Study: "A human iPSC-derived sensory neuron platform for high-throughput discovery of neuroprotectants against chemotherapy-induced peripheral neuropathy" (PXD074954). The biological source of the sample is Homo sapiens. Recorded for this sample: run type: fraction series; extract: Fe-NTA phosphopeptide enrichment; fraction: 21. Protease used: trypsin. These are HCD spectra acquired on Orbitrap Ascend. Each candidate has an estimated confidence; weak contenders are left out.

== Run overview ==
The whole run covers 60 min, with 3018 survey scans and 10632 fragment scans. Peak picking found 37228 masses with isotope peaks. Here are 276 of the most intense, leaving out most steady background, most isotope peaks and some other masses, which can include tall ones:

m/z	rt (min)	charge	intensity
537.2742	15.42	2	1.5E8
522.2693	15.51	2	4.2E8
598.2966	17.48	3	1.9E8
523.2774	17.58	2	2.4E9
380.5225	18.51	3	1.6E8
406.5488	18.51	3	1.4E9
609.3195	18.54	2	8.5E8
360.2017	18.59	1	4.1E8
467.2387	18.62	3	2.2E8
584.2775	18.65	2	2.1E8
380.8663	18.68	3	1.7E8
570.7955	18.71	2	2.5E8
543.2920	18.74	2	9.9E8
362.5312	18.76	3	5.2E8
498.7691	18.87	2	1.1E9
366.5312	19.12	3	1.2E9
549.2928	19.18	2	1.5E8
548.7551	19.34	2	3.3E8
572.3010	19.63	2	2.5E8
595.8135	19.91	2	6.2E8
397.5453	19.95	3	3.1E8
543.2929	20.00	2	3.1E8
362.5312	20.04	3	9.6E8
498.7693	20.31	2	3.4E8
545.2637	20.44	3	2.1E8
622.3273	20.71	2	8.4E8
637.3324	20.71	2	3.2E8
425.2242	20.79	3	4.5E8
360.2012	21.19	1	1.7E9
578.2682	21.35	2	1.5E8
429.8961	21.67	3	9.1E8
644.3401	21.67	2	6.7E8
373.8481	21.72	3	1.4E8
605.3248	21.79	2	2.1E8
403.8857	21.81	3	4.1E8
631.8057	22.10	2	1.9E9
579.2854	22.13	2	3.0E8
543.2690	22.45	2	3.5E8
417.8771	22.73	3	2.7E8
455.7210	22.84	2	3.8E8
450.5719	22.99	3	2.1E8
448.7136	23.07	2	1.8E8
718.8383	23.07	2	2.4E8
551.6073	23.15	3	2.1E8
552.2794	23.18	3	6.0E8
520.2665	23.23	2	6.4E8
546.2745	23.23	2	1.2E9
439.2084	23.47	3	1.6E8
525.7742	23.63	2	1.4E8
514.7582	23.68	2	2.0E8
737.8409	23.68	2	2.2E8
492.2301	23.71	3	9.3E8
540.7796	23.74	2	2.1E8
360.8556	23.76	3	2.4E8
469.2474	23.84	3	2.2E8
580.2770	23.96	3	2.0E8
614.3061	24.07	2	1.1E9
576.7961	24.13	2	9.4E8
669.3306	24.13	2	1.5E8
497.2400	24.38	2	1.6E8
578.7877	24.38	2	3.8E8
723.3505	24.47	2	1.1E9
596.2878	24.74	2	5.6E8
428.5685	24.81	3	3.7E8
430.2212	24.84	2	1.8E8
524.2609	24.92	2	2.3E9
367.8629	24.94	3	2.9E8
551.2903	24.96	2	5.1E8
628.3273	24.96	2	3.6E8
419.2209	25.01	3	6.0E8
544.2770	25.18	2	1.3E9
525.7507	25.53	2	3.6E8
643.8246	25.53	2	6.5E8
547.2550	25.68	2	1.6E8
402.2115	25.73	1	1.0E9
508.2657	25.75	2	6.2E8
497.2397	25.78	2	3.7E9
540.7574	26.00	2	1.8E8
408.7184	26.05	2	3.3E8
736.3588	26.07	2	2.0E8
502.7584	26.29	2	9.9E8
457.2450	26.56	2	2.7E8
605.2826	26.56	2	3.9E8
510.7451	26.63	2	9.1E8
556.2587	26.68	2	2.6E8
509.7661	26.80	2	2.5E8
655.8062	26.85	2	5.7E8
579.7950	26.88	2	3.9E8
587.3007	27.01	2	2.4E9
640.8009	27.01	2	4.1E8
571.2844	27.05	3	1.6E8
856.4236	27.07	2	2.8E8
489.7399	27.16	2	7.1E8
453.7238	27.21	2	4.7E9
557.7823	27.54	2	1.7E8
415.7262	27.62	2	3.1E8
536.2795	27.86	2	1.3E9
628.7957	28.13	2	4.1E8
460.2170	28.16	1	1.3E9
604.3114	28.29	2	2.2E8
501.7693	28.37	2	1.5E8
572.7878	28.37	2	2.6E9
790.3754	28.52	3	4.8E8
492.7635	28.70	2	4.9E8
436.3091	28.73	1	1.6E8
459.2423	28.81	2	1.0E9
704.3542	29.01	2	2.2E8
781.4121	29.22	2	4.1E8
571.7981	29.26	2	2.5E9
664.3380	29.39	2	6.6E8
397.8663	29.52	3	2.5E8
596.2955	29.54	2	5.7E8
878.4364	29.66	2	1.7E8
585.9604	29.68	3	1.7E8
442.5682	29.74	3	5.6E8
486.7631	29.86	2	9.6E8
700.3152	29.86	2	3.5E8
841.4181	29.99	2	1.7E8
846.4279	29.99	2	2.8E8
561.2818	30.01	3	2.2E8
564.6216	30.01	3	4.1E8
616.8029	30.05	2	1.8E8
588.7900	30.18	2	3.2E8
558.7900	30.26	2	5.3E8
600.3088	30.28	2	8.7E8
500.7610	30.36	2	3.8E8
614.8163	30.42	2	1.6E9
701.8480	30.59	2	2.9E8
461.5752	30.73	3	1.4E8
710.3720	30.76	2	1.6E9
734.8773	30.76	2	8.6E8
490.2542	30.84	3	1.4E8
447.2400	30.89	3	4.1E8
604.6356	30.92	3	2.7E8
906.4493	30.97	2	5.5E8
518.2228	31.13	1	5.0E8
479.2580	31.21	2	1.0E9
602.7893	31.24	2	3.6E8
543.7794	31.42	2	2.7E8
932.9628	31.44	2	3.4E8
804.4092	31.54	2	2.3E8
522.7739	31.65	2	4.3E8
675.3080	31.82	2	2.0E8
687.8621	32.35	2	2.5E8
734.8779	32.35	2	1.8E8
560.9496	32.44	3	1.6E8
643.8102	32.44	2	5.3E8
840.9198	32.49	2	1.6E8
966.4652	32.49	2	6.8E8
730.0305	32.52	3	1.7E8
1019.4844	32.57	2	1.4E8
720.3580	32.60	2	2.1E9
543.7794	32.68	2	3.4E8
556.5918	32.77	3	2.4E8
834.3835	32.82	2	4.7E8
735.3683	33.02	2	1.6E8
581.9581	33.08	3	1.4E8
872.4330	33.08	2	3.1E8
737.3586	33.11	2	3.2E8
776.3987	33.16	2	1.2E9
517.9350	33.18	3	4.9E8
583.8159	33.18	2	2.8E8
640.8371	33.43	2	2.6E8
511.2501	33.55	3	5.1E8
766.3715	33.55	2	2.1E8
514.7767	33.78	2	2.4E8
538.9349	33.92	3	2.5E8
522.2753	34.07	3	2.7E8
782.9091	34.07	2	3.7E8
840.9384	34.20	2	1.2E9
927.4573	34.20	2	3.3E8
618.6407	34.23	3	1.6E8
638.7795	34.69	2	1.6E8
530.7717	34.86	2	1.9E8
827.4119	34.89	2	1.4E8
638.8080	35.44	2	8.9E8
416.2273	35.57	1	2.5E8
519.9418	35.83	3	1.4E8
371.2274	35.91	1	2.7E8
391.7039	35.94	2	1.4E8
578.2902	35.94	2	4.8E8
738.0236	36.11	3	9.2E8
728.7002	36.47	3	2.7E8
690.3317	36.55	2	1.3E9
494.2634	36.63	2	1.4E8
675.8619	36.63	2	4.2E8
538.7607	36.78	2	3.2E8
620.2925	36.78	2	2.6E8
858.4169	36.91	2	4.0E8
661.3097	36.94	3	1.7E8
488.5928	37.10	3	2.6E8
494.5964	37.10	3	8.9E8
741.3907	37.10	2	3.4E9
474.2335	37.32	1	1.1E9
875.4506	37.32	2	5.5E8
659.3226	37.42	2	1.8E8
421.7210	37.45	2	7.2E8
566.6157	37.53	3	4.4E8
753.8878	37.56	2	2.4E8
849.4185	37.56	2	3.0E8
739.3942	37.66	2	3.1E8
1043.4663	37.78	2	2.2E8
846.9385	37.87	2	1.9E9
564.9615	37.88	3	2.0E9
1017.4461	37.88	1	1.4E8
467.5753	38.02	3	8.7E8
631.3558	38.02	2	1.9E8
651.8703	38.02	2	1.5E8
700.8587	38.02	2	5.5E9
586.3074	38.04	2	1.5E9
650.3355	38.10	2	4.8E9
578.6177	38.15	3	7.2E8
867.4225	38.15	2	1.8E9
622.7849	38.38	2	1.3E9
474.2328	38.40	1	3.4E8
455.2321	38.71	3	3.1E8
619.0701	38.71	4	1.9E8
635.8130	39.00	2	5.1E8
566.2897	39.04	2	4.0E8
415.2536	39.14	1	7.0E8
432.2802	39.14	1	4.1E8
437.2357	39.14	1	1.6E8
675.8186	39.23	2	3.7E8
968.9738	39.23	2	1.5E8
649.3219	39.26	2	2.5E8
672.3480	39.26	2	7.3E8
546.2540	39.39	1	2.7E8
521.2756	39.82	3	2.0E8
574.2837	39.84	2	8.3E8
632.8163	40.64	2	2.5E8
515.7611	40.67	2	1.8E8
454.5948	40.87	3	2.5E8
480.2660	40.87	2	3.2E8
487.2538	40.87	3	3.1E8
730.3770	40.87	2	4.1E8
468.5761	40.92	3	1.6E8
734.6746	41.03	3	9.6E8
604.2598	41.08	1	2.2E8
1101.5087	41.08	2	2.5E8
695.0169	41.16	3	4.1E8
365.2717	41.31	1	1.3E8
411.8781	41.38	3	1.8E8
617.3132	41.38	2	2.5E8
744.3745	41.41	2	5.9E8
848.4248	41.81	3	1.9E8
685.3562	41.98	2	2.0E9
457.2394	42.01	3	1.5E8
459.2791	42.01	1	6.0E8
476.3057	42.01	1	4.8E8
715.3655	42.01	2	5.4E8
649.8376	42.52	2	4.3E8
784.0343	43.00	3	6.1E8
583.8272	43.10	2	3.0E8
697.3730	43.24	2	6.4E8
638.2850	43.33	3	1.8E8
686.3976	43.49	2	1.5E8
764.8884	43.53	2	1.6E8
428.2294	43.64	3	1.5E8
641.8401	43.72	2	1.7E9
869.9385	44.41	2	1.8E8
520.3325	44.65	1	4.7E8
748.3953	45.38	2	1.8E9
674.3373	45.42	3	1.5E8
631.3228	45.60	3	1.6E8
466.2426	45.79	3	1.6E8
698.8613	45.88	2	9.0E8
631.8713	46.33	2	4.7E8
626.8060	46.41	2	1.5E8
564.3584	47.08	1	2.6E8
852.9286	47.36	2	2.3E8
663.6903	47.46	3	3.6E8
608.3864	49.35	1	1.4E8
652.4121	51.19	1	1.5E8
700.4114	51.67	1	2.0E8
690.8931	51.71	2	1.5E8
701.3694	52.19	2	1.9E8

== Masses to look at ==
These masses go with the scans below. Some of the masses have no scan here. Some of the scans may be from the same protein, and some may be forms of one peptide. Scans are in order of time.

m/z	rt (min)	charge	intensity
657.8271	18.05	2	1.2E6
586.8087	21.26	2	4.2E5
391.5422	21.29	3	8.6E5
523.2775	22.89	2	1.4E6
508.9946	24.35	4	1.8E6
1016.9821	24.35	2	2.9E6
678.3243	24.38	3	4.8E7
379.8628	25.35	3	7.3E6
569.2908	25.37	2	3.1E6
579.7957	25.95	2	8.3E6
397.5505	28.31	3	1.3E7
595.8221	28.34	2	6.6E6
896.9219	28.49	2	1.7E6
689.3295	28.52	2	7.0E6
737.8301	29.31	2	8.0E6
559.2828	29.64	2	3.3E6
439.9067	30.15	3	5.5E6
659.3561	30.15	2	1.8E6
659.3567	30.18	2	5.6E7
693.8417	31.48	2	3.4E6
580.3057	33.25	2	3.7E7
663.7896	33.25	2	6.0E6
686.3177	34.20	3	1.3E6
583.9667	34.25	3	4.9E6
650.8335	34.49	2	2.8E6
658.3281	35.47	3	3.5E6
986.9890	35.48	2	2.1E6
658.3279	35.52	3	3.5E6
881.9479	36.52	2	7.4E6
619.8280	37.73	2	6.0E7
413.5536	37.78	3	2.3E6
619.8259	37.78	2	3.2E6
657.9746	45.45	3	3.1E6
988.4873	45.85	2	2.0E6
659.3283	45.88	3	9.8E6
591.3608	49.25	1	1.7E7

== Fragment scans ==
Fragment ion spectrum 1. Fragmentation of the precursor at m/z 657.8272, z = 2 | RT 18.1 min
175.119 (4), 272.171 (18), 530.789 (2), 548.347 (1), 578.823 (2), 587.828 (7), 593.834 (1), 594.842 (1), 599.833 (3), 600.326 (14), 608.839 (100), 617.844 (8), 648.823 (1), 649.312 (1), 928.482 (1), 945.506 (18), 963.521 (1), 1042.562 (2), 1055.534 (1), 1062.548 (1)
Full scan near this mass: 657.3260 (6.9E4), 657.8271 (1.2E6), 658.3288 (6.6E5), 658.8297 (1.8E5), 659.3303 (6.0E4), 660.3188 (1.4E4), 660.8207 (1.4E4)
Fragment annotation:
  175.12 y1 +R
  272.17 y2 +P
  548.35 b2 +[+304.2071]-SR
  945.51 b7-H3PO4
  1042.56 b8-H3PO4
  608.84 precursor-H3PO4(2+)
  648.82 precursor-H2O(2+)
  649.31 precursor-NH3(2+)
Likeliest peptide: [+304.2071]-SRSPSGS[+79.9663]PR (likely, 65%); else [+304.2071]-SRS[+79.9663]PSGSPR (long shot, 20%); else none of these (long shot, 15%)
Protein: Serine/arginine-rich splicing factor 7 (SRSF7, Q16629)

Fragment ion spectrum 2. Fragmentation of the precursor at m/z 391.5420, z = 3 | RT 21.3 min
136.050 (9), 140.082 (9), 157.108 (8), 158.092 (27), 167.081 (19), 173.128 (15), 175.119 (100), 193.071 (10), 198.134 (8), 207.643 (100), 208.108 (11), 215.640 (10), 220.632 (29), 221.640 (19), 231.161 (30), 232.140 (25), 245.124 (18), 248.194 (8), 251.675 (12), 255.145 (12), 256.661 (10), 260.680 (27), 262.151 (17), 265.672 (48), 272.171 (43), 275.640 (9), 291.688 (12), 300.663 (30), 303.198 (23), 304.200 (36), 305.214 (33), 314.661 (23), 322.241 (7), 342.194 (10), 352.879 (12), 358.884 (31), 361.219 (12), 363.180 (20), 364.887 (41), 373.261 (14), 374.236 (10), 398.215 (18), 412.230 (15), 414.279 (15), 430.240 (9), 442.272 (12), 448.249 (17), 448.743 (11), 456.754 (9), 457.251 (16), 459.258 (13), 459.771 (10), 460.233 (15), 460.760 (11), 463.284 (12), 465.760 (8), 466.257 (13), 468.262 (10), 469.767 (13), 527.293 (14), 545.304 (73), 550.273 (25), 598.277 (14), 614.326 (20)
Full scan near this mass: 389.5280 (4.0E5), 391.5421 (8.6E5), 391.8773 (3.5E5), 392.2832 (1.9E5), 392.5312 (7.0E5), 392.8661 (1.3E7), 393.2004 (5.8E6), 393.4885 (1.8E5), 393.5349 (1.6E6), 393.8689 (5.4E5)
Fragment annotation:
  175.12 y1 +R
  262.15 y2 +S
  361.22 y3 +V
  448.25 y4 +S
  545.30 y5 +P
  231.16 b1(2+) +[+304.2071]-R
  314.66 b2(2+) +S[+79.9663]
  157.11 y1-H2O
  158.09 y1-NH3
  245.12 y2-NH3
  430.24 y4-H2O
  527.29 y5-H2O
  614.33 y6-H3PO4
  265.67 b2-H3PO4(2+)
  358.88 precursor-H3PO4(3+)
  305.21 intact tag
Likeliest peptide: [+304.2071]-RS[+79.9663]PSVSR (near certain, 99%)
Protein: a variant or close relative of Tau-tubulin kinase 1 (TTBK1, Q5TCY1)

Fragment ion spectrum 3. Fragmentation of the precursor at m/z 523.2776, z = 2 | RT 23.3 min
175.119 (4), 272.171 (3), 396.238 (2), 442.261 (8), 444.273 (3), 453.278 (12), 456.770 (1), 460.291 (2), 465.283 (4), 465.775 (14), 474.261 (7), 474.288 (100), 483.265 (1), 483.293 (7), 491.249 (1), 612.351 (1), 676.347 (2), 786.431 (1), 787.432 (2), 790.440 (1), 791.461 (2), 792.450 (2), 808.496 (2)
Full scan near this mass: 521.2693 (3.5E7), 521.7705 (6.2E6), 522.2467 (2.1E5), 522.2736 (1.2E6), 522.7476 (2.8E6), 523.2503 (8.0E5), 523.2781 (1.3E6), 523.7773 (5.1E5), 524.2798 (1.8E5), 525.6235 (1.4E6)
Fragment annotation: none
Likeliest peptide: no confident match

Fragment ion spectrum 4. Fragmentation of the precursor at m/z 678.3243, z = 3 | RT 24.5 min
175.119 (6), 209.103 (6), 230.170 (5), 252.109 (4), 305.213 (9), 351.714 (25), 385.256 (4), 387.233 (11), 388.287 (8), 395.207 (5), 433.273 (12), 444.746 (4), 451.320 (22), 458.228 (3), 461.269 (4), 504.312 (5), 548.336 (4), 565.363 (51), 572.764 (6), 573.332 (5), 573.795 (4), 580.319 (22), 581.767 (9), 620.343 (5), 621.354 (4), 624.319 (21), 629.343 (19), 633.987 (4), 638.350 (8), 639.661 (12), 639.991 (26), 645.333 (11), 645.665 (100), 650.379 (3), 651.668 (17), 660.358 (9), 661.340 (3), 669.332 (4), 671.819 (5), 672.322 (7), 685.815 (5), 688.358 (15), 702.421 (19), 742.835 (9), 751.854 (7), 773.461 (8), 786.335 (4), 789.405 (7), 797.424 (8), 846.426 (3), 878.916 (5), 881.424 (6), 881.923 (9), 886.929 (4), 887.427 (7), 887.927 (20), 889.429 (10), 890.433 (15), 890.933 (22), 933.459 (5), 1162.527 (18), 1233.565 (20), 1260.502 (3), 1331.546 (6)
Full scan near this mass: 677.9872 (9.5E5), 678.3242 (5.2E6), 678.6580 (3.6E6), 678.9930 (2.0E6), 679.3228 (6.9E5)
Fragment annotation:
  451.32 y1 +K[+304.2071]
  565.36 y2 +N
  702.42 y3 +H
  351.71 y3(2+)
  773.46 y4 +A
  387.23 y4(2+)
  444.75 y5(2+) +D
  573.80 y8(2+) +GSN
  624.32 y9(2+) +T
  433.27 b1 +[+304.2071]-Q
  504.31 b2 +A
  786.34 b4 +S[+79.9663]D
  1260.50 b9
  1331.55 b10 +A
  548.34 y2-NH3
  751.85 y12-H3PO4(2+)
  573.33 b3-H3PO4
  688.36 b4-H3PO4
  789.41 b5-H3PO4
  846.43 b6-H3PO4
  933.46 b7-H3PO4
  1162.53 b9-H3PO4
  1233.57 b10-H3PO4
  685.82 b11-H3PO4(2+)
  742.84 b12-H3PO4(2+)
  645.67 precursor-H3PO4(3+)
  672.32 precursor-H2O(3+)
  209.10 AH internal
  252.11 HN internal
  305.21 intact tag
Likeliest peptide: [+304.2071]-QAS[+79.9663]DTGSNDAHNK[+304.2071] (near certain, 99%)
Protein: Isoform 5 of Calpastatin (CAST, P20810-5) (or a close relative)

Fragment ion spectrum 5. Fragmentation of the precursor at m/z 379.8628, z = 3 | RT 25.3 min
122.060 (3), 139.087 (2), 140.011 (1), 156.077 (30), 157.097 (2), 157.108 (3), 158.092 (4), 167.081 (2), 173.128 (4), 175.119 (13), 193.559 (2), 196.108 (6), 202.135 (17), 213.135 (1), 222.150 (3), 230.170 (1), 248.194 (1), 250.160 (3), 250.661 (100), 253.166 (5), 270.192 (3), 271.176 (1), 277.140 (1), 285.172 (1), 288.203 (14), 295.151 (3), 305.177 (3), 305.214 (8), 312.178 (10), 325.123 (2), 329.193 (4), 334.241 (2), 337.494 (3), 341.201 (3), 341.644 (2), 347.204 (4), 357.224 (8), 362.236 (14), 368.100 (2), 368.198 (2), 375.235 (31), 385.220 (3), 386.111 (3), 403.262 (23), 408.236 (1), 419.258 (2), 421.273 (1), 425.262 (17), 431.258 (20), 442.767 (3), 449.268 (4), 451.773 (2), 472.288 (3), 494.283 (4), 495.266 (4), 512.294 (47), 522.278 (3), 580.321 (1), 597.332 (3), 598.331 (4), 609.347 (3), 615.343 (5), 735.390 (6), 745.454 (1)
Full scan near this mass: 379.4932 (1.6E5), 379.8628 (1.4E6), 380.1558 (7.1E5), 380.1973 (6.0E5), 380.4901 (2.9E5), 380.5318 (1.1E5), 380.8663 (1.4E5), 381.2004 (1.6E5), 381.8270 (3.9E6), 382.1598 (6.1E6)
Fragment annotation:
  156.08 y1 +H
  312.18 y2 +R
  425.26 y3 +L
  213.14 y3(2+)
  512.29 y4 +S
  609.35 y5 +P
  305.18 y5(2+)
  362.24 b1 +[+304.2071]-G
  295.15 y2-NH3
  408.24 y3-NH3
  494.28 y4-H2O
  495.27 y4-NH3
  431.26 b2-H3PO4
  615.34 b4-H3PO4
  442.77 b6-H3PO4(2+)
  334.24 a1
  347.20 precursor-H3PO4(3+)
  357.22 SLR internal
  305.21 intact tag
Likeliest peptide: [+304.2071]-GS[+79.9663]PSLRH (very likely, 95%)
Protein: TBC1 domain family member 14 (TBC1D14, Q9P2M4)

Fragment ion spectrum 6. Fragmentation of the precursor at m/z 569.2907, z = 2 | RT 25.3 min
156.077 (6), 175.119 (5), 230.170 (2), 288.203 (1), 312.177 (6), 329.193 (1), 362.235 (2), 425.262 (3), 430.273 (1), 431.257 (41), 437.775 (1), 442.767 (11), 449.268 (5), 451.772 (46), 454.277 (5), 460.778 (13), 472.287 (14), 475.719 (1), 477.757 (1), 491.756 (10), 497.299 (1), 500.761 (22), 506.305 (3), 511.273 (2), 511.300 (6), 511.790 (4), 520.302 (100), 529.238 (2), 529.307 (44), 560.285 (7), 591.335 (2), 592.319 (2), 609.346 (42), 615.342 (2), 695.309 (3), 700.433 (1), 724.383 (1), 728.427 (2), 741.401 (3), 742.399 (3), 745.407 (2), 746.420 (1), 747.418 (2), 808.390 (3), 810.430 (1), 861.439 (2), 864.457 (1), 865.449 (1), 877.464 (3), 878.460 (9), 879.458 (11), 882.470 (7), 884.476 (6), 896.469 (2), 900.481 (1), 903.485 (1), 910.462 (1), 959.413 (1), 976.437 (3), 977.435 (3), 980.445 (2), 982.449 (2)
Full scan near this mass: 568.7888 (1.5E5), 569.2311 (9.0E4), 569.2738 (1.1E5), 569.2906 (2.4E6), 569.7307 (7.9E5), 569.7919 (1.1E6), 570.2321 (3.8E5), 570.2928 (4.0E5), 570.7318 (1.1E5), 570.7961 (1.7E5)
Same neutral mass as scan 5, at another charge and at about the same time. Recurring here: scan 5's b1, y1, y2, y3 and y5.
Fragment annotation:
  156.08 y1 +H
  312.18 y2 +R
  425.26 y3 +L
  609.35 y5 +PS
  362.24 b1 +[+304.2071]-G
  529.24 b2 +S[+79.9663]
  491.76 b6(2+)
  591.34 y5-H2O
  592.32 y5-NH3
  431.26 b2-H3PO4
  615.34 b4-H3PO4
  695.31 b4-H2O
  728.43 b5-H3PO4
  808.39 b5-H2O
  442.77 b6-H3PO4(2+)
  520.30 precursor-H3PO4(2+)
  560.29 precursor-H2O(2+)
  454.28 PSLR internal
Likeliest peptide: [+304.2071]-GS[+79.9663]PSLRH (near certain, 98%)
Protein: TBC1 domain family member 14 (TBC1D14, Q9P2M4)

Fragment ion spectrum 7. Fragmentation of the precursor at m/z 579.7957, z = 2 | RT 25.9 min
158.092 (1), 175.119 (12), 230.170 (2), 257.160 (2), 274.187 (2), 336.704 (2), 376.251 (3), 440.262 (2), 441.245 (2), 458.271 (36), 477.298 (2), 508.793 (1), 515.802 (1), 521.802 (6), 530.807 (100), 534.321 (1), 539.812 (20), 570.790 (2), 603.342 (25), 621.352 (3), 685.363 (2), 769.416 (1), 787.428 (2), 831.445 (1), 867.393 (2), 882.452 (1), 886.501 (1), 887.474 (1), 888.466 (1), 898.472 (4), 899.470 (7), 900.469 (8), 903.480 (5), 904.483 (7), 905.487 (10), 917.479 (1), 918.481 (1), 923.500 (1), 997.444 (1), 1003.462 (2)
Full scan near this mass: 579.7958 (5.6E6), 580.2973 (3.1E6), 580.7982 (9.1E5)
Fragment annotation:
  175.12 y1 +R
  274.19 y2 +V
  458.27 y4 +PS
  376.25 b1 +[+304.2071]-A
  477.30 b2 +T
  534.32 b3 +G
  158.09 y1-NH3
  257.16 y2-NH3
  440.26 y4-H2O
  441.25 y4-NH3
  685.36 y7-H3PO4
  603.34 b4-H3PO4
  787.43 b6-H3PO4
  867.39 b6-H2O
  886.50 b7-H3PO4
  530.81 precursor-H3PO4(2+)
  570.79 precursor-H2O(2+)
Likeliest peptide: [+304.2071]-ATGS[+79.9663]PSVR (near certain, 99%)
Protein: Coiled-coil domain-containing protein 71 (CCDC71, Q8IV32)

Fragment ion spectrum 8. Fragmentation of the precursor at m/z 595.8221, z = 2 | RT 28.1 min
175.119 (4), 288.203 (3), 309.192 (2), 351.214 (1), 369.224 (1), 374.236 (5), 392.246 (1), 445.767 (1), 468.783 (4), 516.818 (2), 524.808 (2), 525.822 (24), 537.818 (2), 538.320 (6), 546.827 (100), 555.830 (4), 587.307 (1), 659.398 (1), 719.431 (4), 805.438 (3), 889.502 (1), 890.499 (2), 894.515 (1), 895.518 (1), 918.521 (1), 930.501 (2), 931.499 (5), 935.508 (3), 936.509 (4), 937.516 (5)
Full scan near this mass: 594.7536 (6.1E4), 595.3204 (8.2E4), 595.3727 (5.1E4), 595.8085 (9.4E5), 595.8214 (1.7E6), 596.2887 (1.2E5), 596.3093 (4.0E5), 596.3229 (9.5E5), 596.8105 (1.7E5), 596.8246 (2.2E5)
Fragment annotation:
  175.12 y1 +R
  369.22 y3 +PP
  719.43 y6 +PPR
  351.21 y3-H2O
  546.83 precursor-H3PO4(2+)
  587.31 precursor-NH3(2+)
Likeliest peptide: [+304.2071]-S[+79.9663]PPRPPR (very likely, 95%)
Protein: Cyclin-dependent kinase 11A (CDK11A, Q9UQ88) (or a close relative)

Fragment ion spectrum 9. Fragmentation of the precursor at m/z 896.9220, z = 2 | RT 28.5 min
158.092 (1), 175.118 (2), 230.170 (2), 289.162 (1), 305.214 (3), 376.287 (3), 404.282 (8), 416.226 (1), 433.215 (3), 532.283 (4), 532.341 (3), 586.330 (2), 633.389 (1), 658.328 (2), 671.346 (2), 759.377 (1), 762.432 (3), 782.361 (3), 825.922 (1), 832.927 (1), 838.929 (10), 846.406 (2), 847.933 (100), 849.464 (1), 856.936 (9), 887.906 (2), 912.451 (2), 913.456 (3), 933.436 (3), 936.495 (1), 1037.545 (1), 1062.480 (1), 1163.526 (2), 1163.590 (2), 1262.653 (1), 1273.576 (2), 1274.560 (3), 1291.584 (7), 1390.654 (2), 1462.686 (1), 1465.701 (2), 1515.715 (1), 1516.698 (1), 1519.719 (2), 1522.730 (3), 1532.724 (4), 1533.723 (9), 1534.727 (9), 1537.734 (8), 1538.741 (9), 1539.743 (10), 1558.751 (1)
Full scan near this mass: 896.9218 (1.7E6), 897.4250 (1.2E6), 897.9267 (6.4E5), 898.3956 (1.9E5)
Fragment annotation:
  175.12 y1 +R
  289.16 y2 +N
  433.22 y4 +GS
  532.28 y5 +V
  404.28 b1 +[+304.2071]-V
  532.34 b2 +Q
  633.39 b3 +T
  762.43 b4 +E
  849.46 b5 +S
  936.50 b6 +S
  1037.55 b7 +T
  158.09 y1-NH3
  658.33 y7-H3PO4
  759.38 y8-H3PO4
  846.41 y9-H3PO4
  933.44 y10-H3PO4
  1062.48 y11-H3PO4
  1163.53 y12-H3PO4
  1291.58 y13-H3PO4
  1163.59 b9-H3PO4
  1262.65 b10-H3PO4
  376.29 a1
  847.93 precursor-H3PO4(2+)
  305.21 intact tag
Likeliest peptide: [+304.2071]-VQTESSTGS[+79.9663]VGSNR (near certain, 98%)
Protein: Protein pelota homolog (PELO, Q9BRX2)

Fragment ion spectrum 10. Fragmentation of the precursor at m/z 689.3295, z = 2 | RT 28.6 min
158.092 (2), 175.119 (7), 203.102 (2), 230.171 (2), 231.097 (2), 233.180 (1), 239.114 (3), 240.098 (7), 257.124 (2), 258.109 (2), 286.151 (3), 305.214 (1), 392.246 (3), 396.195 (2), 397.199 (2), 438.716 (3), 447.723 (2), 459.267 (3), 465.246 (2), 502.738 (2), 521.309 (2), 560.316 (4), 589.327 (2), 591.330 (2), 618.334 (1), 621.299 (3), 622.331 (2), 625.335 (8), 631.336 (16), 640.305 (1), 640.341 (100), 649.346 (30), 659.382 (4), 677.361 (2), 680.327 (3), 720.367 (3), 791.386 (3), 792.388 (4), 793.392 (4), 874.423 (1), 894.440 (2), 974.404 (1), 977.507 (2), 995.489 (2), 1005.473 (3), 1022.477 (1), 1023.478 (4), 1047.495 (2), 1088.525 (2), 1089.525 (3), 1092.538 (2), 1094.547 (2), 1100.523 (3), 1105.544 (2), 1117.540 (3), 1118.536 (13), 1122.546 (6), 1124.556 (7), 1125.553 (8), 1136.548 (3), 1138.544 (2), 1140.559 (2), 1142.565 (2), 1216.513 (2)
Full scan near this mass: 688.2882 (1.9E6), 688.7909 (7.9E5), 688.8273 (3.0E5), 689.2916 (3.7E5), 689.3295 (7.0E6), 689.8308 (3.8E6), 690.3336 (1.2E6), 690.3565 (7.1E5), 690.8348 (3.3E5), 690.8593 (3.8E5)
Fragment annotation:
  175.12 y1 +R
  459.27 y4 +GVQ
  560.32 y5 +T
  659.38 y6 +V
  465.25 b1 +[+304.2071]-C[+57.0215]
  158.09 y1-NH3
  286.15 y2-NH3
  621.30 b3-H3PO4
  720.37 b4-H3PO4
  977.51 b7-H3PO4
  640.34 precursor-H3PO4(2+)
  680.33 precursor-H2O(2+)
  305.21 intact tag
Likeliest peptide: [+304.2071]-C[+57.0215]SS[+79.9663]VTGVQR (toss-up, 50%); else [+304.2071]-C[+57.0215]S[+79.9663]SVTGVQR (toss-up, 50%)
Protein: TBC1 domain family member 4 (TBC1D4, O60343)

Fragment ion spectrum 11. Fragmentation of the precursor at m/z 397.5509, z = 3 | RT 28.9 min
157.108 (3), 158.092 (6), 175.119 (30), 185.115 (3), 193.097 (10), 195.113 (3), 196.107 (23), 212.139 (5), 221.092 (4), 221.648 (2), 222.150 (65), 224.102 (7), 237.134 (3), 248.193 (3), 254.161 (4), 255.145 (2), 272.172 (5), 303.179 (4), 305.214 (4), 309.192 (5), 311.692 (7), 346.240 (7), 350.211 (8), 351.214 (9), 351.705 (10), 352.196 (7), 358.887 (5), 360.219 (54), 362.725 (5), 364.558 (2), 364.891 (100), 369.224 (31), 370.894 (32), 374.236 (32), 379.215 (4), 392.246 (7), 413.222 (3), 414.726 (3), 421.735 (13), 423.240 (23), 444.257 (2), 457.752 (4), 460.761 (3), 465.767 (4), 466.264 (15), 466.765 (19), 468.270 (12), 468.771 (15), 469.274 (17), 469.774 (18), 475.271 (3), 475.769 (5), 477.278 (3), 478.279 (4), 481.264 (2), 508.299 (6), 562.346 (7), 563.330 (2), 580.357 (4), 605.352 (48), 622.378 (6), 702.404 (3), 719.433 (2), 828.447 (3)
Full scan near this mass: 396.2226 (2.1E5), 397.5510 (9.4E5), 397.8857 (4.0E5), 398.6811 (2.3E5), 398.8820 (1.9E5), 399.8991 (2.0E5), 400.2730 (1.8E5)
The same neutral mass as scan 8, in a different charge state. The peaks in common include that scan's y1, y3 and y6.
Fragment annotation:
  175.12 y1 +R
  272.17 y2 +P
  369.22 y3 +P
  185.12 y3(2+)
  622.38 y5 +PR
  311.69 y5(2+)
  719.43 y6 +P
  360.22 y6(2+)
  157.11 y1-H2O
  158.09 y1-NH3
  254.16 y2-H2O
  255.15 y2-NH3
  351.21 y3-H2O
  352.20 y3-NH3
  508.30 y4-NH3
  605.35 y5-NH3
  303.18 y5-NH3(2+)
  702.40 y6-NH3
  351.71 y6-NH3(2+)
  362.73 b4-H3PO4(2+)
  364.89 precursor-H3PO4(3+)
  195.11 PP internal
  305.21 intact tag
Likeliest peptide: [+304.2071]-S[+79.9663]PPRPPR (near certain, 99%)
Protein: Cyclin-dependent kinase 11A (CDK11A, Q9UQ88) (or a close relative)

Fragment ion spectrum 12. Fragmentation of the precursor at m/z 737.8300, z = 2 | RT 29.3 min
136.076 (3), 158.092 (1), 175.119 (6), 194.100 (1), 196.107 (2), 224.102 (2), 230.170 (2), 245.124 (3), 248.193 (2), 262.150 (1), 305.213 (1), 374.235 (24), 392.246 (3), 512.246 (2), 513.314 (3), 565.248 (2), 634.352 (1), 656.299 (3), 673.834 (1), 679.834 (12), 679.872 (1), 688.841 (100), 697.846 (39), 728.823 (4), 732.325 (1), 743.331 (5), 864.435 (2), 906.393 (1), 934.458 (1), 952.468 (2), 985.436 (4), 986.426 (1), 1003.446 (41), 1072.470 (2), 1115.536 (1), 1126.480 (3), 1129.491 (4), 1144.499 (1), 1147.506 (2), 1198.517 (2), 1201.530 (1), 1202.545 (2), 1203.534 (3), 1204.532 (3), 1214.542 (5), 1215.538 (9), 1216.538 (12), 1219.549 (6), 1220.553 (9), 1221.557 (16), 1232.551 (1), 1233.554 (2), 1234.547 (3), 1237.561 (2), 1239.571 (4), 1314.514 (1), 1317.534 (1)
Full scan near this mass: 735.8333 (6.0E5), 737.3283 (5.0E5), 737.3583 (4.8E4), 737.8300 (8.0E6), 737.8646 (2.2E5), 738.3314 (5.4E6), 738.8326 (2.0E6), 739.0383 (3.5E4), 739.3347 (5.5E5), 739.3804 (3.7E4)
Fragment annotation:
  175.12 y1 +R
  262.15 y2 +S
  512.25 y4 +SY
  656.30 y6 +GS
  743.33 y7 +S
  906.39 y8 +Y
  1003.45 y9 +P
  732.33 b3 +[+304.2071]-S[+79.9663]PY
  158.09 y1-NH3
  245.12 y2-NH3
  985.44 y9-H2O
  986.43 y9-NH3
  634.35 b3-H3PO4
  952.47 b7-H3PO4
  1115.54 b8-H3PO4
  688.84 precursor-H3PO4(2+)
  728.82 precursor-H2O(2+)
  136.08 imm(Y)
  305.21 intact tag
Likeliest peptide: [+304.2071]-S[+79.9663]PYSGSSYSR (near certain, 99%)
Protein: E3 ubiquitin-protein ligase RBBP6 (RBBP6, Q7Z6E9)

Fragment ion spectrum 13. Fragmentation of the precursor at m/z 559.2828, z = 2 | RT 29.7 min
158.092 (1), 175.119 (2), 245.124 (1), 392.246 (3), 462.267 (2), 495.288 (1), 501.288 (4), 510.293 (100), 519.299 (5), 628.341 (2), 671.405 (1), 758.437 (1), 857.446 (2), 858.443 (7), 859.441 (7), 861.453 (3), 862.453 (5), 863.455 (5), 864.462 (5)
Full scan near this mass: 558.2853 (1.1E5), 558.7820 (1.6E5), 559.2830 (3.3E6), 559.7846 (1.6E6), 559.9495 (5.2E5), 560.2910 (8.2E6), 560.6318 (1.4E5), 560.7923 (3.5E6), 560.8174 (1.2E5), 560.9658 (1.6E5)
Fragment annotation:
  175.12 y1 +R
  462.27 y4 +LSS
  392.25 b1 +[+304.2071]-S
  158.09 y1-NH3
  245.12 y2-NH3
  628.34 y6-H3PO4
  671.41 b4-H3PO4
  758.44 b5-H3PO4
  510.29 precursor-H3PO4(2+)
Likeliest peptide: [+304.2071]-SPS[+79.9663]LSSR (very likely, 90%); else [+304.2071]-S[+79.9663]PSLSSR (long shot, 5%)
Protein: CAP-Gly domain-containing linker protein 4 (CLIP4, Q8N3C7)

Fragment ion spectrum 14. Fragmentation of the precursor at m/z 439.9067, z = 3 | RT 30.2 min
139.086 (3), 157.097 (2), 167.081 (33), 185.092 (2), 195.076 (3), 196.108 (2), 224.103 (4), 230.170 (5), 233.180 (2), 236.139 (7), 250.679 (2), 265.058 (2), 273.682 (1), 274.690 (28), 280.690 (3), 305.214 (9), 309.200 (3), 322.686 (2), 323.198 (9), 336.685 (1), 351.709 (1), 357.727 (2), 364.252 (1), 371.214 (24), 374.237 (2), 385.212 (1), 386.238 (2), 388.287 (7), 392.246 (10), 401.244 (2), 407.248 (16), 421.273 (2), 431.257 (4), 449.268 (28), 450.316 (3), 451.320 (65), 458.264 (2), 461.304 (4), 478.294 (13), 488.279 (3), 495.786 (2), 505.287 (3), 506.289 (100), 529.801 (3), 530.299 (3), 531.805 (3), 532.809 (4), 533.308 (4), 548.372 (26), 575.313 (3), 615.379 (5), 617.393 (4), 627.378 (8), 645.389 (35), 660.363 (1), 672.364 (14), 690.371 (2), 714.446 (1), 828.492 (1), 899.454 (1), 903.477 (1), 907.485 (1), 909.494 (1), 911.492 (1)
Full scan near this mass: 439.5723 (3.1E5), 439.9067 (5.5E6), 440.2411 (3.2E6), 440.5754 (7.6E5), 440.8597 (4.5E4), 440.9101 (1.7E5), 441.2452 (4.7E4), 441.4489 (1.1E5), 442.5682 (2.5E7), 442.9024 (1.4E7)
Fragment annotation:
  451.32 y1 +K[+304.2071]
  548.37 y2 +P
  274.69 y2(2+)
  392.25 b1 +[+304.2071]-S
  449.27 b2 +G
  506.29 b3 +G
  617.39 y3-H3PO4
  309.20 y3-H3PO4(2+)
  714.45 y4-H3PO4
  357.73 y4-H3PO4(2+)
  386.24 y5-H3PO4(2+)
  828.49 y6-H3PO4
  431.26 b2-H2O
  488.28 b3-H2O
  672.36 b5-H3PO4
  364.25 a1
  421.27 a2
  478.29 a3
  407.25 precursor-H3PO4(3+)
  265.06 PS[+79.9663] internal
  305.21 intact tag
Likeliest peptide: [+304.2071]-SGGPS[+79.9663]PK[+304.2071] (near certain, 99%)
Protein: RNA binding motif protein, X-linked-like-1 (RBMXL1, Q96E39)

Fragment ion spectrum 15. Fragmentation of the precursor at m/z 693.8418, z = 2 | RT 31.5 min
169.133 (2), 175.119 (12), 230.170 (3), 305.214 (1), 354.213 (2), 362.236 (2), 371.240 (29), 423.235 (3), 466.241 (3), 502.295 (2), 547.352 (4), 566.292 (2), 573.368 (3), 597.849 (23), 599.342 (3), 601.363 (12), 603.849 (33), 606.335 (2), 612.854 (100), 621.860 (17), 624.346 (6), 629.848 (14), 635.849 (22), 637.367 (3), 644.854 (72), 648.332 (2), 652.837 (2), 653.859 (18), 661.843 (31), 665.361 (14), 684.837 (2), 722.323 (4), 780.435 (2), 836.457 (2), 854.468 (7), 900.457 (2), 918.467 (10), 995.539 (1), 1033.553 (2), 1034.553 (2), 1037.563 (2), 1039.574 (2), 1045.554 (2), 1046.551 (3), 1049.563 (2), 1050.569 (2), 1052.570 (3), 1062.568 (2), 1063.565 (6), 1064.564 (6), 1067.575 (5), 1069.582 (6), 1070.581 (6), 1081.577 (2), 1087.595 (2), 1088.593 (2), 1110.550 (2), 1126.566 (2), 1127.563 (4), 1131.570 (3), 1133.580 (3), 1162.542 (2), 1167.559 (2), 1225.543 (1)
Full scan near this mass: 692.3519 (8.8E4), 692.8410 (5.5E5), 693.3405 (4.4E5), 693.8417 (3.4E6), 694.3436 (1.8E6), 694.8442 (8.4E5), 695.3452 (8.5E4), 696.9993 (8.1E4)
Fragment annotation:
  175.12 y1 +R
  371.24 y3 +PV
  722.32 y6 +PSS[+79.9663]
  362.24 b1 +[+304.2071]-G
  566.29 b3 +M[+15.9949]G
  665.36 b4 +V
  354.21 y3-NH3
  624.35 y6-H3PO4
  780.44 y8-H3PO4
  502.30 b3-CH4SO
  601.36 b4-CH4SO
  918.47 b7-H3PO4
  637.37 a4
  644.85 precursor-H3PO4(2+)
  661.84 precursor-CH4SO(2+)
  684.84 precursor-H2O(2+)
  305.21 intact tag
Likeliest peptide: [+304.2071]-GM[+15.9949]GVPSS[+79.9663]PVR (very likely, 90%); else [+304.2071]-GM[+15.9949]GVPS[+79.9663]SPVR (long shot, 10%)
Protein: Tau-tubulin kinase 1 (TTBK1, Q5TCY1)

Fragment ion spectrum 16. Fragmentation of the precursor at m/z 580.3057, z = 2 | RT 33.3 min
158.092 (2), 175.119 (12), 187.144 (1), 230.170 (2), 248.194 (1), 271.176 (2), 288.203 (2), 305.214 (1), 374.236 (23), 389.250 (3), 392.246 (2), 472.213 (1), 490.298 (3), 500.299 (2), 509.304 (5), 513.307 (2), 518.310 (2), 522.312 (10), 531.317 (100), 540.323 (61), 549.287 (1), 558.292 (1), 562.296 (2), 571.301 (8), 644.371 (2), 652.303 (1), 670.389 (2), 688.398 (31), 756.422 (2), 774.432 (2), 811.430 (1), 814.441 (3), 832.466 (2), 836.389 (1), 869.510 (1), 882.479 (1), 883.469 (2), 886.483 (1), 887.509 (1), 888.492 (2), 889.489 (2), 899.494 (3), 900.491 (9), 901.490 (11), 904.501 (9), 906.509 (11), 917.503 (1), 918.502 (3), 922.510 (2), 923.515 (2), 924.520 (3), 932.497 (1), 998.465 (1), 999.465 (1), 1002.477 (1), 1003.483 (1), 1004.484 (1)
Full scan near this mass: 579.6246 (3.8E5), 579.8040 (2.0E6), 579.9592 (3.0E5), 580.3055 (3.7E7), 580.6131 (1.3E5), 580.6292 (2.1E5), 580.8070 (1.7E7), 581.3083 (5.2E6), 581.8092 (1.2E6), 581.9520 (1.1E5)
Fragment annotation:
  175.12 y1 +R
  288.20 y2 +L
  389.25 y3 +T
  490.30 y4 +T
  688.40 y6 +PT
  472.21 b1 +[+304.2071]-S[+79.9663]
  158.09 y1-NH3
  271.18 y2-NH3
  670.39 y6-H2O
  652.30 b3-H2O
  774.43 b5-H3PO4
  887.51 b6-H3PO4
  531.32 precursor-H3PO4(2+)
  571.30 precursor-H2O(2+)
  305.21 intact tag
Likeliest peptide: [+304.2071]-S[+79.9663]PTTTLR (near certain, 99%)
Protein: Zinc finger and BTB domain-containing protein 14 (ZBTB14, O43829)

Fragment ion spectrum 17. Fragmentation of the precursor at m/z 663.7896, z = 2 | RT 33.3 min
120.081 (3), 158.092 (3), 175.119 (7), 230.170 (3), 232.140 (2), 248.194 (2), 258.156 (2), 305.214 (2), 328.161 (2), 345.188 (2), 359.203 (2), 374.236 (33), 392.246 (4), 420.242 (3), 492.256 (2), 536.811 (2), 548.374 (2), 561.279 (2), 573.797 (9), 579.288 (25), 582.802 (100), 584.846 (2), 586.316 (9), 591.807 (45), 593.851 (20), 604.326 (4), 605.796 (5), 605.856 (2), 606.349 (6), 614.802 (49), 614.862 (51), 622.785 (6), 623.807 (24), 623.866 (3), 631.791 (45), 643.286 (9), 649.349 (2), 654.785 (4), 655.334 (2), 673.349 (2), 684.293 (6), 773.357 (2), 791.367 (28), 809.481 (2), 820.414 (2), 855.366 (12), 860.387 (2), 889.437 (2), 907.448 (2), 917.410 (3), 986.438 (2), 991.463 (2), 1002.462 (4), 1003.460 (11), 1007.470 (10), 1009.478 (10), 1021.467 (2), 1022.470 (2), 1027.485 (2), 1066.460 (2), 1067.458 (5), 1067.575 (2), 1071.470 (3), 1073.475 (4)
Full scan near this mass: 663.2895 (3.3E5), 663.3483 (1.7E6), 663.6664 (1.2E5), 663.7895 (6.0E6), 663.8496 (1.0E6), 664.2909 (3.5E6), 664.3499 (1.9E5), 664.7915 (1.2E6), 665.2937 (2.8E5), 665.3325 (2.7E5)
Fragment annotation:
  175.12 y1 +R
  643.29 y5
  855.37 y7 +PD
  684.29 b3 +[+304.2071]-S[+79.9663]PD
  158.09 y1-NH3
  258.16 y2-CH4SO
  345.19 y3-CH4SO
  492.26 y4-CH4SO
  579.29 y5-CH4SO
  791.37 y7-CH4SO
  586.32 b3-H3PO4
  673.35 b4-H3PO4
  820.41 b5-H3PO4
  907.45 b6-H3PO4
  614.80 precursor-H3PO4(2+)
  631.79 precursor-CH4SO(2+)
  654.79 precursor-H2O(2+)
  120.08 imm(F)
  305.21 intact tag
Likeliest peptide: [+304.2071]-S[+79.9663]PDSFSM[+15.9949]R (near certain, 99%)
Protein: X-linked retinitis pigmentosa GTPase regulator (RPGR, Q92834)

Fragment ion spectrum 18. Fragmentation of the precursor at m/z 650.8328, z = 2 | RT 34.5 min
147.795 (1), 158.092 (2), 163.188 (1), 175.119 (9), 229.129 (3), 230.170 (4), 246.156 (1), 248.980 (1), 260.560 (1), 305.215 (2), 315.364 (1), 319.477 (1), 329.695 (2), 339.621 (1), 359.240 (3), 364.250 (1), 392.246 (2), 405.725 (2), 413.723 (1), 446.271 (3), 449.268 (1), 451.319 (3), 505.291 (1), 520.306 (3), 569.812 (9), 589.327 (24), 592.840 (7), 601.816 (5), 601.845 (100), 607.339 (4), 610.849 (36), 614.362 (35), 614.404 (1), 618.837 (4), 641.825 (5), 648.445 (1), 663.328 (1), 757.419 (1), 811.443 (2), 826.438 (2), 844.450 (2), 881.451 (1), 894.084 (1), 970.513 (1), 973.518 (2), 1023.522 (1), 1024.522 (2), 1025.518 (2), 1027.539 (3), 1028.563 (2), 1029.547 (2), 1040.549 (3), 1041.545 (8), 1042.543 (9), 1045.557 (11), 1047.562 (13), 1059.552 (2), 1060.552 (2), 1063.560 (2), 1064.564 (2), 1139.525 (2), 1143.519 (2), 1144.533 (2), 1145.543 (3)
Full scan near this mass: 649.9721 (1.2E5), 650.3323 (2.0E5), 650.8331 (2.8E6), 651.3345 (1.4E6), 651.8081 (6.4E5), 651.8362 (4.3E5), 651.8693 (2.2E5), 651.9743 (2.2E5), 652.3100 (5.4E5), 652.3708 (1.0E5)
Fragment annotation:
  175.12 y1 +R
  246.16 y2 +A
  359.24 y3 +L
  446.27 y4 +S
  614.36 y6 +PA
  392.25 b1 +[+304.2071]-S
  449.27 b2 +G
  520.31 b3 +A
  158.09 y1-NH3
  229.13 y2-NH3
  811.44 y9-H3PO4
  589.33 b4-H3PO4
  757.42 b6-H3PO4
  844.45 b7-H3PO4
  1028.56 b9-H3PO4
  364.25 a1
  601.85 precursor-H3PO4(2+)
  641.83 precursor-H2O(2+)
  305.22 intact tag
Likeliest peptide: [+304.2071]-SGAS[+79.9663]PASLAR (near certain, 99%)
Protein: TOX high mobility group box family member 2 (TOX2, Q96NM4)

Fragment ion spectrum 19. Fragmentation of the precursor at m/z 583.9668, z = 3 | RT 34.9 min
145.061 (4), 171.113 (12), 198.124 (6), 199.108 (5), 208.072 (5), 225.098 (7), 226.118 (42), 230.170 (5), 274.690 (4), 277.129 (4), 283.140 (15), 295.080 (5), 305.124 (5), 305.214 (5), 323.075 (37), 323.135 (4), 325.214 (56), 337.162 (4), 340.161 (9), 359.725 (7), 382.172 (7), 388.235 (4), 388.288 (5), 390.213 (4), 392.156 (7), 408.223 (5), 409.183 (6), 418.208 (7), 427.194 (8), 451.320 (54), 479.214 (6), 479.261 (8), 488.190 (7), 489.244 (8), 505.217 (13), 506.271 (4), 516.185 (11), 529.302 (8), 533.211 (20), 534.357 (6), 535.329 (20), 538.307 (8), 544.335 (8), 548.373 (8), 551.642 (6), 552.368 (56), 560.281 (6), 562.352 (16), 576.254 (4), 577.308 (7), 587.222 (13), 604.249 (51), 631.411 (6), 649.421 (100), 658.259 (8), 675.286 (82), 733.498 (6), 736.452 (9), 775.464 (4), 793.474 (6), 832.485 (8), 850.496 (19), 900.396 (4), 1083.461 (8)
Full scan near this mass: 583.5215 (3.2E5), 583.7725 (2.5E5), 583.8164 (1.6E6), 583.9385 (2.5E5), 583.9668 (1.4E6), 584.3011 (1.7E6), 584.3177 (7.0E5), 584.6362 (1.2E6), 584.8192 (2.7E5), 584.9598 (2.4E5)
Fragment annotation:
  451.32 y1 +K[+304.2071]
  552.37 y2 +T
  649.42 y3 +P
  325.21 y3(2+)
  736.45 y4 +S
  793.47 y5 +G
  850.50 y6 +G
  900.40 b5
  534.36 y2-H2O
  631.41 y3-H2O
  359.73 y4-H2O(2+)
  775.46 y5-H2O
  388.24 y5-H2O(2+)
  832.49 y6-H2O
  1083.46 b8-H2O
  305.21 intact tag
Likeliest peptide: [+304.2071]-DEGT[+79.9663]LGGSPTK[+304.2071] (near certain, 99%)
Protein: Centrosomal protein of 164 kDa (CEP164, Q9UPV0)

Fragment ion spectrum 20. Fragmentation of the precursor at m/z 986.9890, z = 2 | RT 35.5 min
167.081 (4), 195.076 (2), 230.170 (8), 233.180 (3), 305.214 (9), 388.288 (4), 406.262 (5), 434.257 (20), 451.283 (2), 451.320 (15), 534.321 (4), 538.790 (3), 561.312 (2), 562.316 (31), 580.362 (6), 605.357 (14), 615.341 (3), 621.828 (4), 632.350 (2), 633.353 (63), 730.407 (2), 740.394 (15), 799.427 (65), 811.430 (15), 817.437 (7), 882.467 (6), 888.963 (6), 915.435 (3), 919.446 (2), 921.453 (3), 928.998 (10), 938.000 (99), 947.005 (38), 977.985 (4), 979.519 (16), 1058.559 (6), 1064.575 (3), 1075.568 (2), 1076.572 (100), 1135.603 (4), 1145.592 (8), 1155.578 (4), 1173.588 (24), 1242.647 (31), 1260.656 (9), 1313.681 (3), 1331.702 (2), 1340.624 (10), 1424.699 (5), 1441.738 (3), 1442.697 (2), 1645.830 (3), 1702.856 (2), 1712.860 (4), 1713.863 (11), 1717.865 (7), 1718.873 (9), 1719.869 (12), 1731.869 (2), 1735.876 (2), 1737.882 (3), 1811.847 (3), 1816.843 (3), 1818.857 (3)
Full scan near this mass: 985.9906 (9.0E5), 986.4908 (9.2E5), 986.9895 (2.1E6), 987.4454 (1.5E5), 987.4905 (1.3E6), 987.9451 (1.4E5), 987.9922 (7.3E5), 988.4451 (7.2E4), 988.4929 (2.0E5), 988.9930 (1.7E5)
Fragment annotation:
  451.32 y1 +K[+304.2071]
  580.36 y2 +E
  740.39 y3 +C[+57.0215]
  811.43 y4 +A
  882.47 y5 +A
  979.52 y6 +P
  1076.57 y7 +P
  538.79 y7(2+)
  1340.62 y9 +PS[+79.9663]
  434.26 b1 +[+304.2071]-E
  562.32 b2 +Q
  633.35 b3 +A
  730.41 b4 +P
  1058.56 y7-H2O
  1145.59 y8-H3PO4
  1242.65 y9-H3PO4
  621.83 y9-H3PO4(2+)
  1313.68 y10-H3PO4
  1441.74 y11-H3PO4
  615.34 b3-H2O
  799.43 b5-H3PO4
  1064.58 b8-H3PO4
  1135.60 b9-H3PO4
  406.26 a1
  534.32 a2
  605.36 a3
  938.00 precursor-H3PO4(2+)
  977.99 precursor-H2O(2+)
  305.21 intact tag
Likeliest peptide: [+304.2071]-EQAPS[+79.9663]PPAAC[+57.0215]EK[+304.2071] (near certain, 99%)
Protein: Centrosomal protein of 164 kDa (CEP164, Q9UPV0)

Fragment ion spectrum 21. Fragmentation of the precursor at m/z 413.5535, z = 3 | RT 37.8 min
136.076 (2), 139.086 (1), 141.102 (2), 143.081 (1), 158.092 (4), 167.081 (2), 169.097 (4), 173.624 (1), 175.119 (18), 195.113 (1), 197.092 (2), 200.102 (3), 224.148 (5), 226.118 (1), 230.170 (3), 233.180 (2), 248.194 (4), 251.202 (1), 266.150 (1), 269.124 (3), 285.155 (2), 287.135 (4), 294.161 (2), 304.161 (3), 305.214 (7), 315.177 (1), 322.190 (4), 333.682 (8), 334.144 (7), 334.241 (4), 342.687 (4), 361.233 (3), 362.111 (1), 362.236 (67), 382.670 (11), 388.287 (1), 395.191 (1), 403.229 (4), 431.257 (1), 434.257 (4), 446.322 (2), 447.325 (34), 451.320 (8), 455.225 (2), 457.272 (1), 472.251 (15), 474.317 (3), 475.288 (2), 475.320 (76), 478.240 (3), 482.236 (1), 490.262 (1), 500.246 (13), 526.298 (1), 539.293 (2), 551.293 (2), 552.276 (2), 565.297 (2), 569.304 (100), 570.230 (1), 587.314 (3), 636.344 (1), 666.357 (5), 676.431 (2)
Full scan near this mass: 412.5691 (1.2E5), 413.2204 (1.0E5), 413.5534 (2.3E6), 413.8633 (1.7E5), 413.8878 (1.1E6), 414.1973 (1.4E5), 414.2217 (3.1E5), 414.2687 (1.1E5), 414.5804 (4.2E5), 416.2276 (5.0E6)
Fragment annotation:
  175.12 y1 +R
  304.16 y2 +E
  403.23 y3 +V
  570.23 y4 +S[+79.9663]
  334.14 y5(2+) +P
  382.67 y6(2+) +P
  362.24 b1 +[+304.2071]-G
  475.32 b2 +L
  158.09 y1-NH3
  287.14 y2-NH3
  472.25 y4-H3PO4
  569.30 y5-H3PO4
  285.16 y5-H3PO4(2+)
  666.36 y6-H3PO4
  333.68 y6-H3PO4(2+)
  334.24 a1
  447.33 a2
  195.11 PP internal
  362.11 PPS[+79.9663] internal
  305.21 intact tag
Likeliest peptide: [+304.2071]-GLPPS[+79.9663]VER (near certain, 99%)
Protein: RNA binding motif protein, X-linked-like-1 (RBMXL1, Q96E39)

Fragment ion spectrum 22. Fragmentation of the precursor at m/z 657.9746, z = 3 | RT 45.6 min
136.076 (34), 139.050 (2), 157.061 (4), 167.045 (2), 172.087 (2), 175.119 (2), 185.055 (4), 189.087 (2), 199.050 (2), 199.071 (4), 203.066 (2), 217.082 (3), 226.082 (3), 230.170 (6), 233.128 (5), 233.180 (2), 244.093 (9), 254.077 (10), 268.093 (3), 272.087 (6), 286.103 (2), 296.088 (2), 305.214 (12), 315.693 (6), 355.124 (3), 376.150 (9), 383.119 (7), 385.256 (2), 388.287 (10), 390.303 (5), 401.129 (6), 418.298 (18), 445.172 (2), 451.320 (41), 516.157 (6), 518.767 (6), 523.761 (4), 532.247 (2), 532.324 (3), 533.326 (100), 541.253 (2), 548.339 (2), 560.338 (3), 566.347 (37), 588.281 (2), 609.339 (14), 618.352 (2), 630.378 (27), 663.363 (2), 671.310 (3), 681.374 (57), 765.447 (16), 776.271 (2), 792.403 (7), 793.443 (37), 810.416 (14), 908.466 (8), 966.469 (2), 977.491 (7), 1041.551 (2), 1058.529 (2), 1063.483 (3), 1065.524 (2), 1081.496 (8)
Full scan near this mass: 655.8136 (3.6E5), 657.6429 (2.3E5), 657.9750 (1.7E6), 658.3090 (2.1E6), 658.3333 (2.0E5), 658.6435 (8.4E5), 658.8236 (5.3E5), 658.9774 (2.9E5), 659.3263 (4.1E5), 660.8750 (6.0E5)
Fragment annotation:
  451.32 y1 +K[+304.2071]
  566.35 y2 +D
  681.37 y3 +D
  810.42 y4 +E
  418.30 b1 +[+304.2071]-L
  533.33 b2 +D
  630.38 b3 +P
  793.44 b4 +Y
  908.47 b5 +D
  548.34 y2-H2O
  663.36 y3-H2O
  792.40 y4-H2O
  966.47 y6-H3PO4
  1081.50 y7-H3PO4
  541.25 y7-H3PO4(2+)
  671.31 y9-H3PO4(2+)
  977.49 b6-H3PO4
  390.30 a1
  765.45 a4
  189.09 SE-CO internal
  199.07 SE-H2O internal
  217.08 SE internal
  376.15 DPY internal
  136.08 imm(Y)
  305.21 intact tag
Likeliest peptide: [+304.2071]-LDPYDS[+79.9663]SEDDK[+304.2071] (likely, 80%); else [+304.2071]-LDPYDSS[+79.9663]EDDK[+304.2071] (long shot, 20%)
Protein: Septin-4 (SEPTIN4, O43236)

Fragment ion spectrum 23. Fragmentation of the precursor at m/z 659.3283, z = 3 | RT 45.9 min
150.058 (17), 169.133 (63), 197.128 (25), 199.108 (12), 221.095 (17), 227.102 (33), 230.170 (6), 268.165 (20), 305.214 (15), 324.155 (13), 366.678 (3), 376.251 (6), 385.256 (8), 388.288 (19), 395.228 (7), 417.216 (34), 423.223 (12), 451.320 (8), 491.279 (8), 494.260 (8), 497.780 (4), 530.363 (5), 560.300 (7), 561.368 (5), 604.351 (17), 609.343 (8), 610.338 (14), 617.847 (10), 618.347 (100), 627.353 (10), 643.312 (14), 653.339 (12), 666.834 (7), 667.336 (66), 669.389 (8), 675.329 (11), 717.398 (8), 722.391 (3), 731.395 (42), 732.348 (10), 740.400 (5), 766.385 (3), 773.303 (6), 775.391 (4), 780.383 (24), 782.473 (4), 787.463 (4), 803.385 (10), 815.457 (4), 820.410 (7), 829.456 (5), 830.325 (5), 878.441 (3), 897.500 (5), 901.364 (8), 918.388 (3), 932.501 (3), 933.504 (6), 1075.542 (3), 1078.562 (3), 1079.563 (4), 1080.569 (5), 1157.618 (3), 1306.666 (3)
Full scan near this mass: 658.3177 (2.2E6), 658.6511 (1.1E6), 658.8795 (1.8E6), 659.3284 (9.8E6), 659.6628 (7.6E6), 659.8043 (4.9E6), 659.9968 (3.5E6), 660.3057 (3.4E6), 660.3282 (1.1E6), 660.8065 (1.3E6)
Fragment annotation:
  150.06 y1 +M
  221.10 y2 +A
  417.22 y4 +PV
  643.31 y6 +PE
  376.25 b1 +[+304.2071]-A
  491.28 b2 +D
  773.30 b4 +S[+79.9663]D
  830.33 b5 +G
  901.36 b6 +A
  667.34 b7(2+) +K[+304.2071]
  780.38 b9(2+) +PE
  878.44 b11(2+) +PV
  560.30 b3-H3PO4
  675.33 b4-H3PO4
  732.35 b5-H3PO4
  803.39 b6-H3PO4
  618.35 b7-H3PO4(2+)
  731.40 b9-H3PO4(2+)
  829.46 b11-H3PO4(2+)
  169.13 PV-CO internal
  197.13 PV internal
  199.11 PE-CO internal
  227.10 PE internal
  268.17 PVA internal
  324.16 PEP internal
  423.22 PEPV internal
  494.26 PEPVA internal
  530.36 K[+304.2071]P internal
  561.37 GAK[+304.2071] internal
  305.21 intact tag
Likeliest peptide: [+304.2071]-ADS[+79.9663]DGAK[+304.2071]PEPVAM (near certain, 99%)
Protein: Hepatoma-derived growth factor-related protein 2 (HDGFL2, Q7Z4V5)

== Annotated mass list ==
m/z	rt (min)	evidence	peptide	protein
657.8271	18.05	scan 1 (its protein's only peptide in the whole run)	[+304.2071]-SRSPSGS[+79.9663]PR (site uncertain)	SRSF7 (rests on one peptide)
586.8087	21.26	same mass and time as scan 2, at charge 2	[+304.2071]-RS[+79.9663]PSVSR	a variant or close relative of TTBK1
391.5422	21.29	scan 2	[+304.2071]-RS[+79.9663]PSVSR	a variant or close relative of TTBK1
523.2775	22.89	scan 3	unassigned	-
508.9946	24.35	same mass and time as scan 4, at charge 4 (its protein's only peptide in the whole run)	[+304.2071]-QAS[+79.9663]DTGSNDAHNK[+304.2071]	CAST (or a close relative) (rests on one peptide)
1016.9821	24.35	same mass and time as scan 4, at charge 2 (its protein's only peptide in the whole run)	[+304.2071]-QAS[+79.9663]DTGSNDAHNK[+304.2071]	CAST (or a close relative) (rests on one peptide)
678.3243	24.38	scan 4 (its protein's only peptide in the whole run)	[+304.2071]-QAS[+79.9663]DTGSNDAHNK[+304.2071]	CAST (or a close relative) (rests on one peptide)
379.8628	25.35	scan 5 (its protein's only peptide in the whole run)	[+304.2071]-GS[+79.9663]PSLRH	TBC1D14 (rests on one peptide)
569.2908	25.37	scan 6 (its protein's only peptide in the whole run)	[+304.2071]-GS[+79.9663]PSLRH	TBC1D14 (rests on one peptide)
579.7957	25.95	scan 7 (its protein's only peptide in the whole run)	[+304.2071]-ATGS[+79.9663]PSVR	CCDC71 (rests on one peptide)
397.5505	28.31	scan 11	[+304.2071]-S[+79.9663]PPRPPR	CDK11A (or a close relative)
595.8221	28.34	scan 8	[+304.2071]-S[+79.9663]PPRPPR	CDK11A (or a close relative)
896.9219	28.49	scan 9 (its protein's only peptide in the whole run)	[+304.2071]-VQTESSTGS[+79.9663]VGSNR	PELO (rests on one peptide)
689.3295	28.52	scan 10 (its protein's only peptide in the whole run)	[+304.2071]-C[+57.0215]SS[+79.9663]VTGVQR (site uncertain)	TBC1D4 (rests on one peptide)
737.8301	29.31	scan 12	[+304.2071]-S[+79.9663]PYSGSSYSR	RBBP6
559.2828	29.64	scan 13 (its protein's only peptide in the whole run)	[+304.2071]-SPS[+79.9663]LSSR (site uncertain)	CLIP4 (rests on one peptide)
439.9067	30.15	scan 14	[+304.2071]-SGGPS[+79.9663]PK[+304.2071]	RBMXL1
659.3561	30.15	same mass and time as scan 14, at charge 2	[+304.2071]-SGGPS[+79.9663]PK[+304.2071]	RBMXL1
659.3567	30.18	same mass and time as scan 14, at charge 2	[+304.2071]-SGGPS[+79.9663]PK[+304.2071]	RBMXL1
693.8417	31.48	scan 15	[+304.2071]-GM[+15.9949]GVPSS[+79.9663]PVR (site uncertain)	TTBK1
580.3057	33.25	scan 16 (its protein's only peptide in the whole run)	[+304.2071]-S[+79.9663]PTTTLR	ZBTB14 (rests on one peptide)
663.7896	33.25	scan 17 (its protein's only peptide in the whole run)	[+304.2071]-S[+79.9663]PDSFSM[+15.9949]R	RPGR (rests on one peptide)
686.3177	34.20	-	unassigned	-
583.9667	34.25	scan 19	[+304.2071]-DEGT[+79.9663]LGGSPTK[+304.2071]	CEP164
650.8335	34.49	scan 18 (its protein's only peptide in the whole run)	[+304.2071]-SGAS[+79.9663]PASLAR	TOX2 (rests on one peptide)
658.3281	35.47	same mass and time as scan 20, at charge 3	[+304.2071]-EQAPS[+79.9663]PPAAC[+57.0215]EK[+304.2071]	CEP164
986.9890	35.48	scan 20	[+304.2071]-EQAPS[+79.9663]PPAAC[+57.0215]EK[+304.2071]	CEP164
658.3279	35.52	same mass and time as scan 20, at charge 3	[+304.2071]-EQAPS[+79.9663]PPAAC[+57.0215]EK[+304.2071]	CEP164
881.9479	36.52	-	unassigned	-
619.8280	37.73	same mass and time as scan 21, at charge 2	[+304.2071]-GLPPS[+79.9663]VER	RBMXL1
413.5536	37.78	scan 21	[+304.2071]-GLPPS[+79.9663]VER	RBMXL1
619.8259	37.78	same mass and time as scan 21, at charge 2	[+304.2071]-GLPPS[+79.9663]VER	RBMXL1
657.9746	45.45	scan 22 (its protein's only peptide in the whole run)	[+304.2071]-LDPYDS[+79.9663]SEDDK[+304.2071] (site uncertain)	SEPTIN4 (rests on one peptide)
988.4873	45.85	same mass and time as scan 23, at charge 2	[+304.2071]-ADS[+79.9663]DGAK[+304.2071]PEPVAM	HDGFL2
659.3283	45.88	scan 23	[+304.2071]-ADS[+79.9663]DGAK[+304.2071]PEPVAM	HDGFL2
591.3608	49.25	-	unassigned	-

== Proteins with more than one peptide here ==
- Scans 2 and 15: 2 peptides of Tau-tubulin kinase 1 (TTBK1, Q5TCY1) or of its close relatives.
- Scans 14 and 21: 2 peptides of RNA binding motif protein, X-linked-like-1 (RBMXL1, Q96E39). These scans cover residues 157-163 and 347-354 of its 390 residues.
- Scans 19 and 20: 2 peptides of Centrosomal protein of 164 kDa (CEP164, Q9UPV0). These scans cover residues 527-538 and 1206-1216 of its 1460 residues.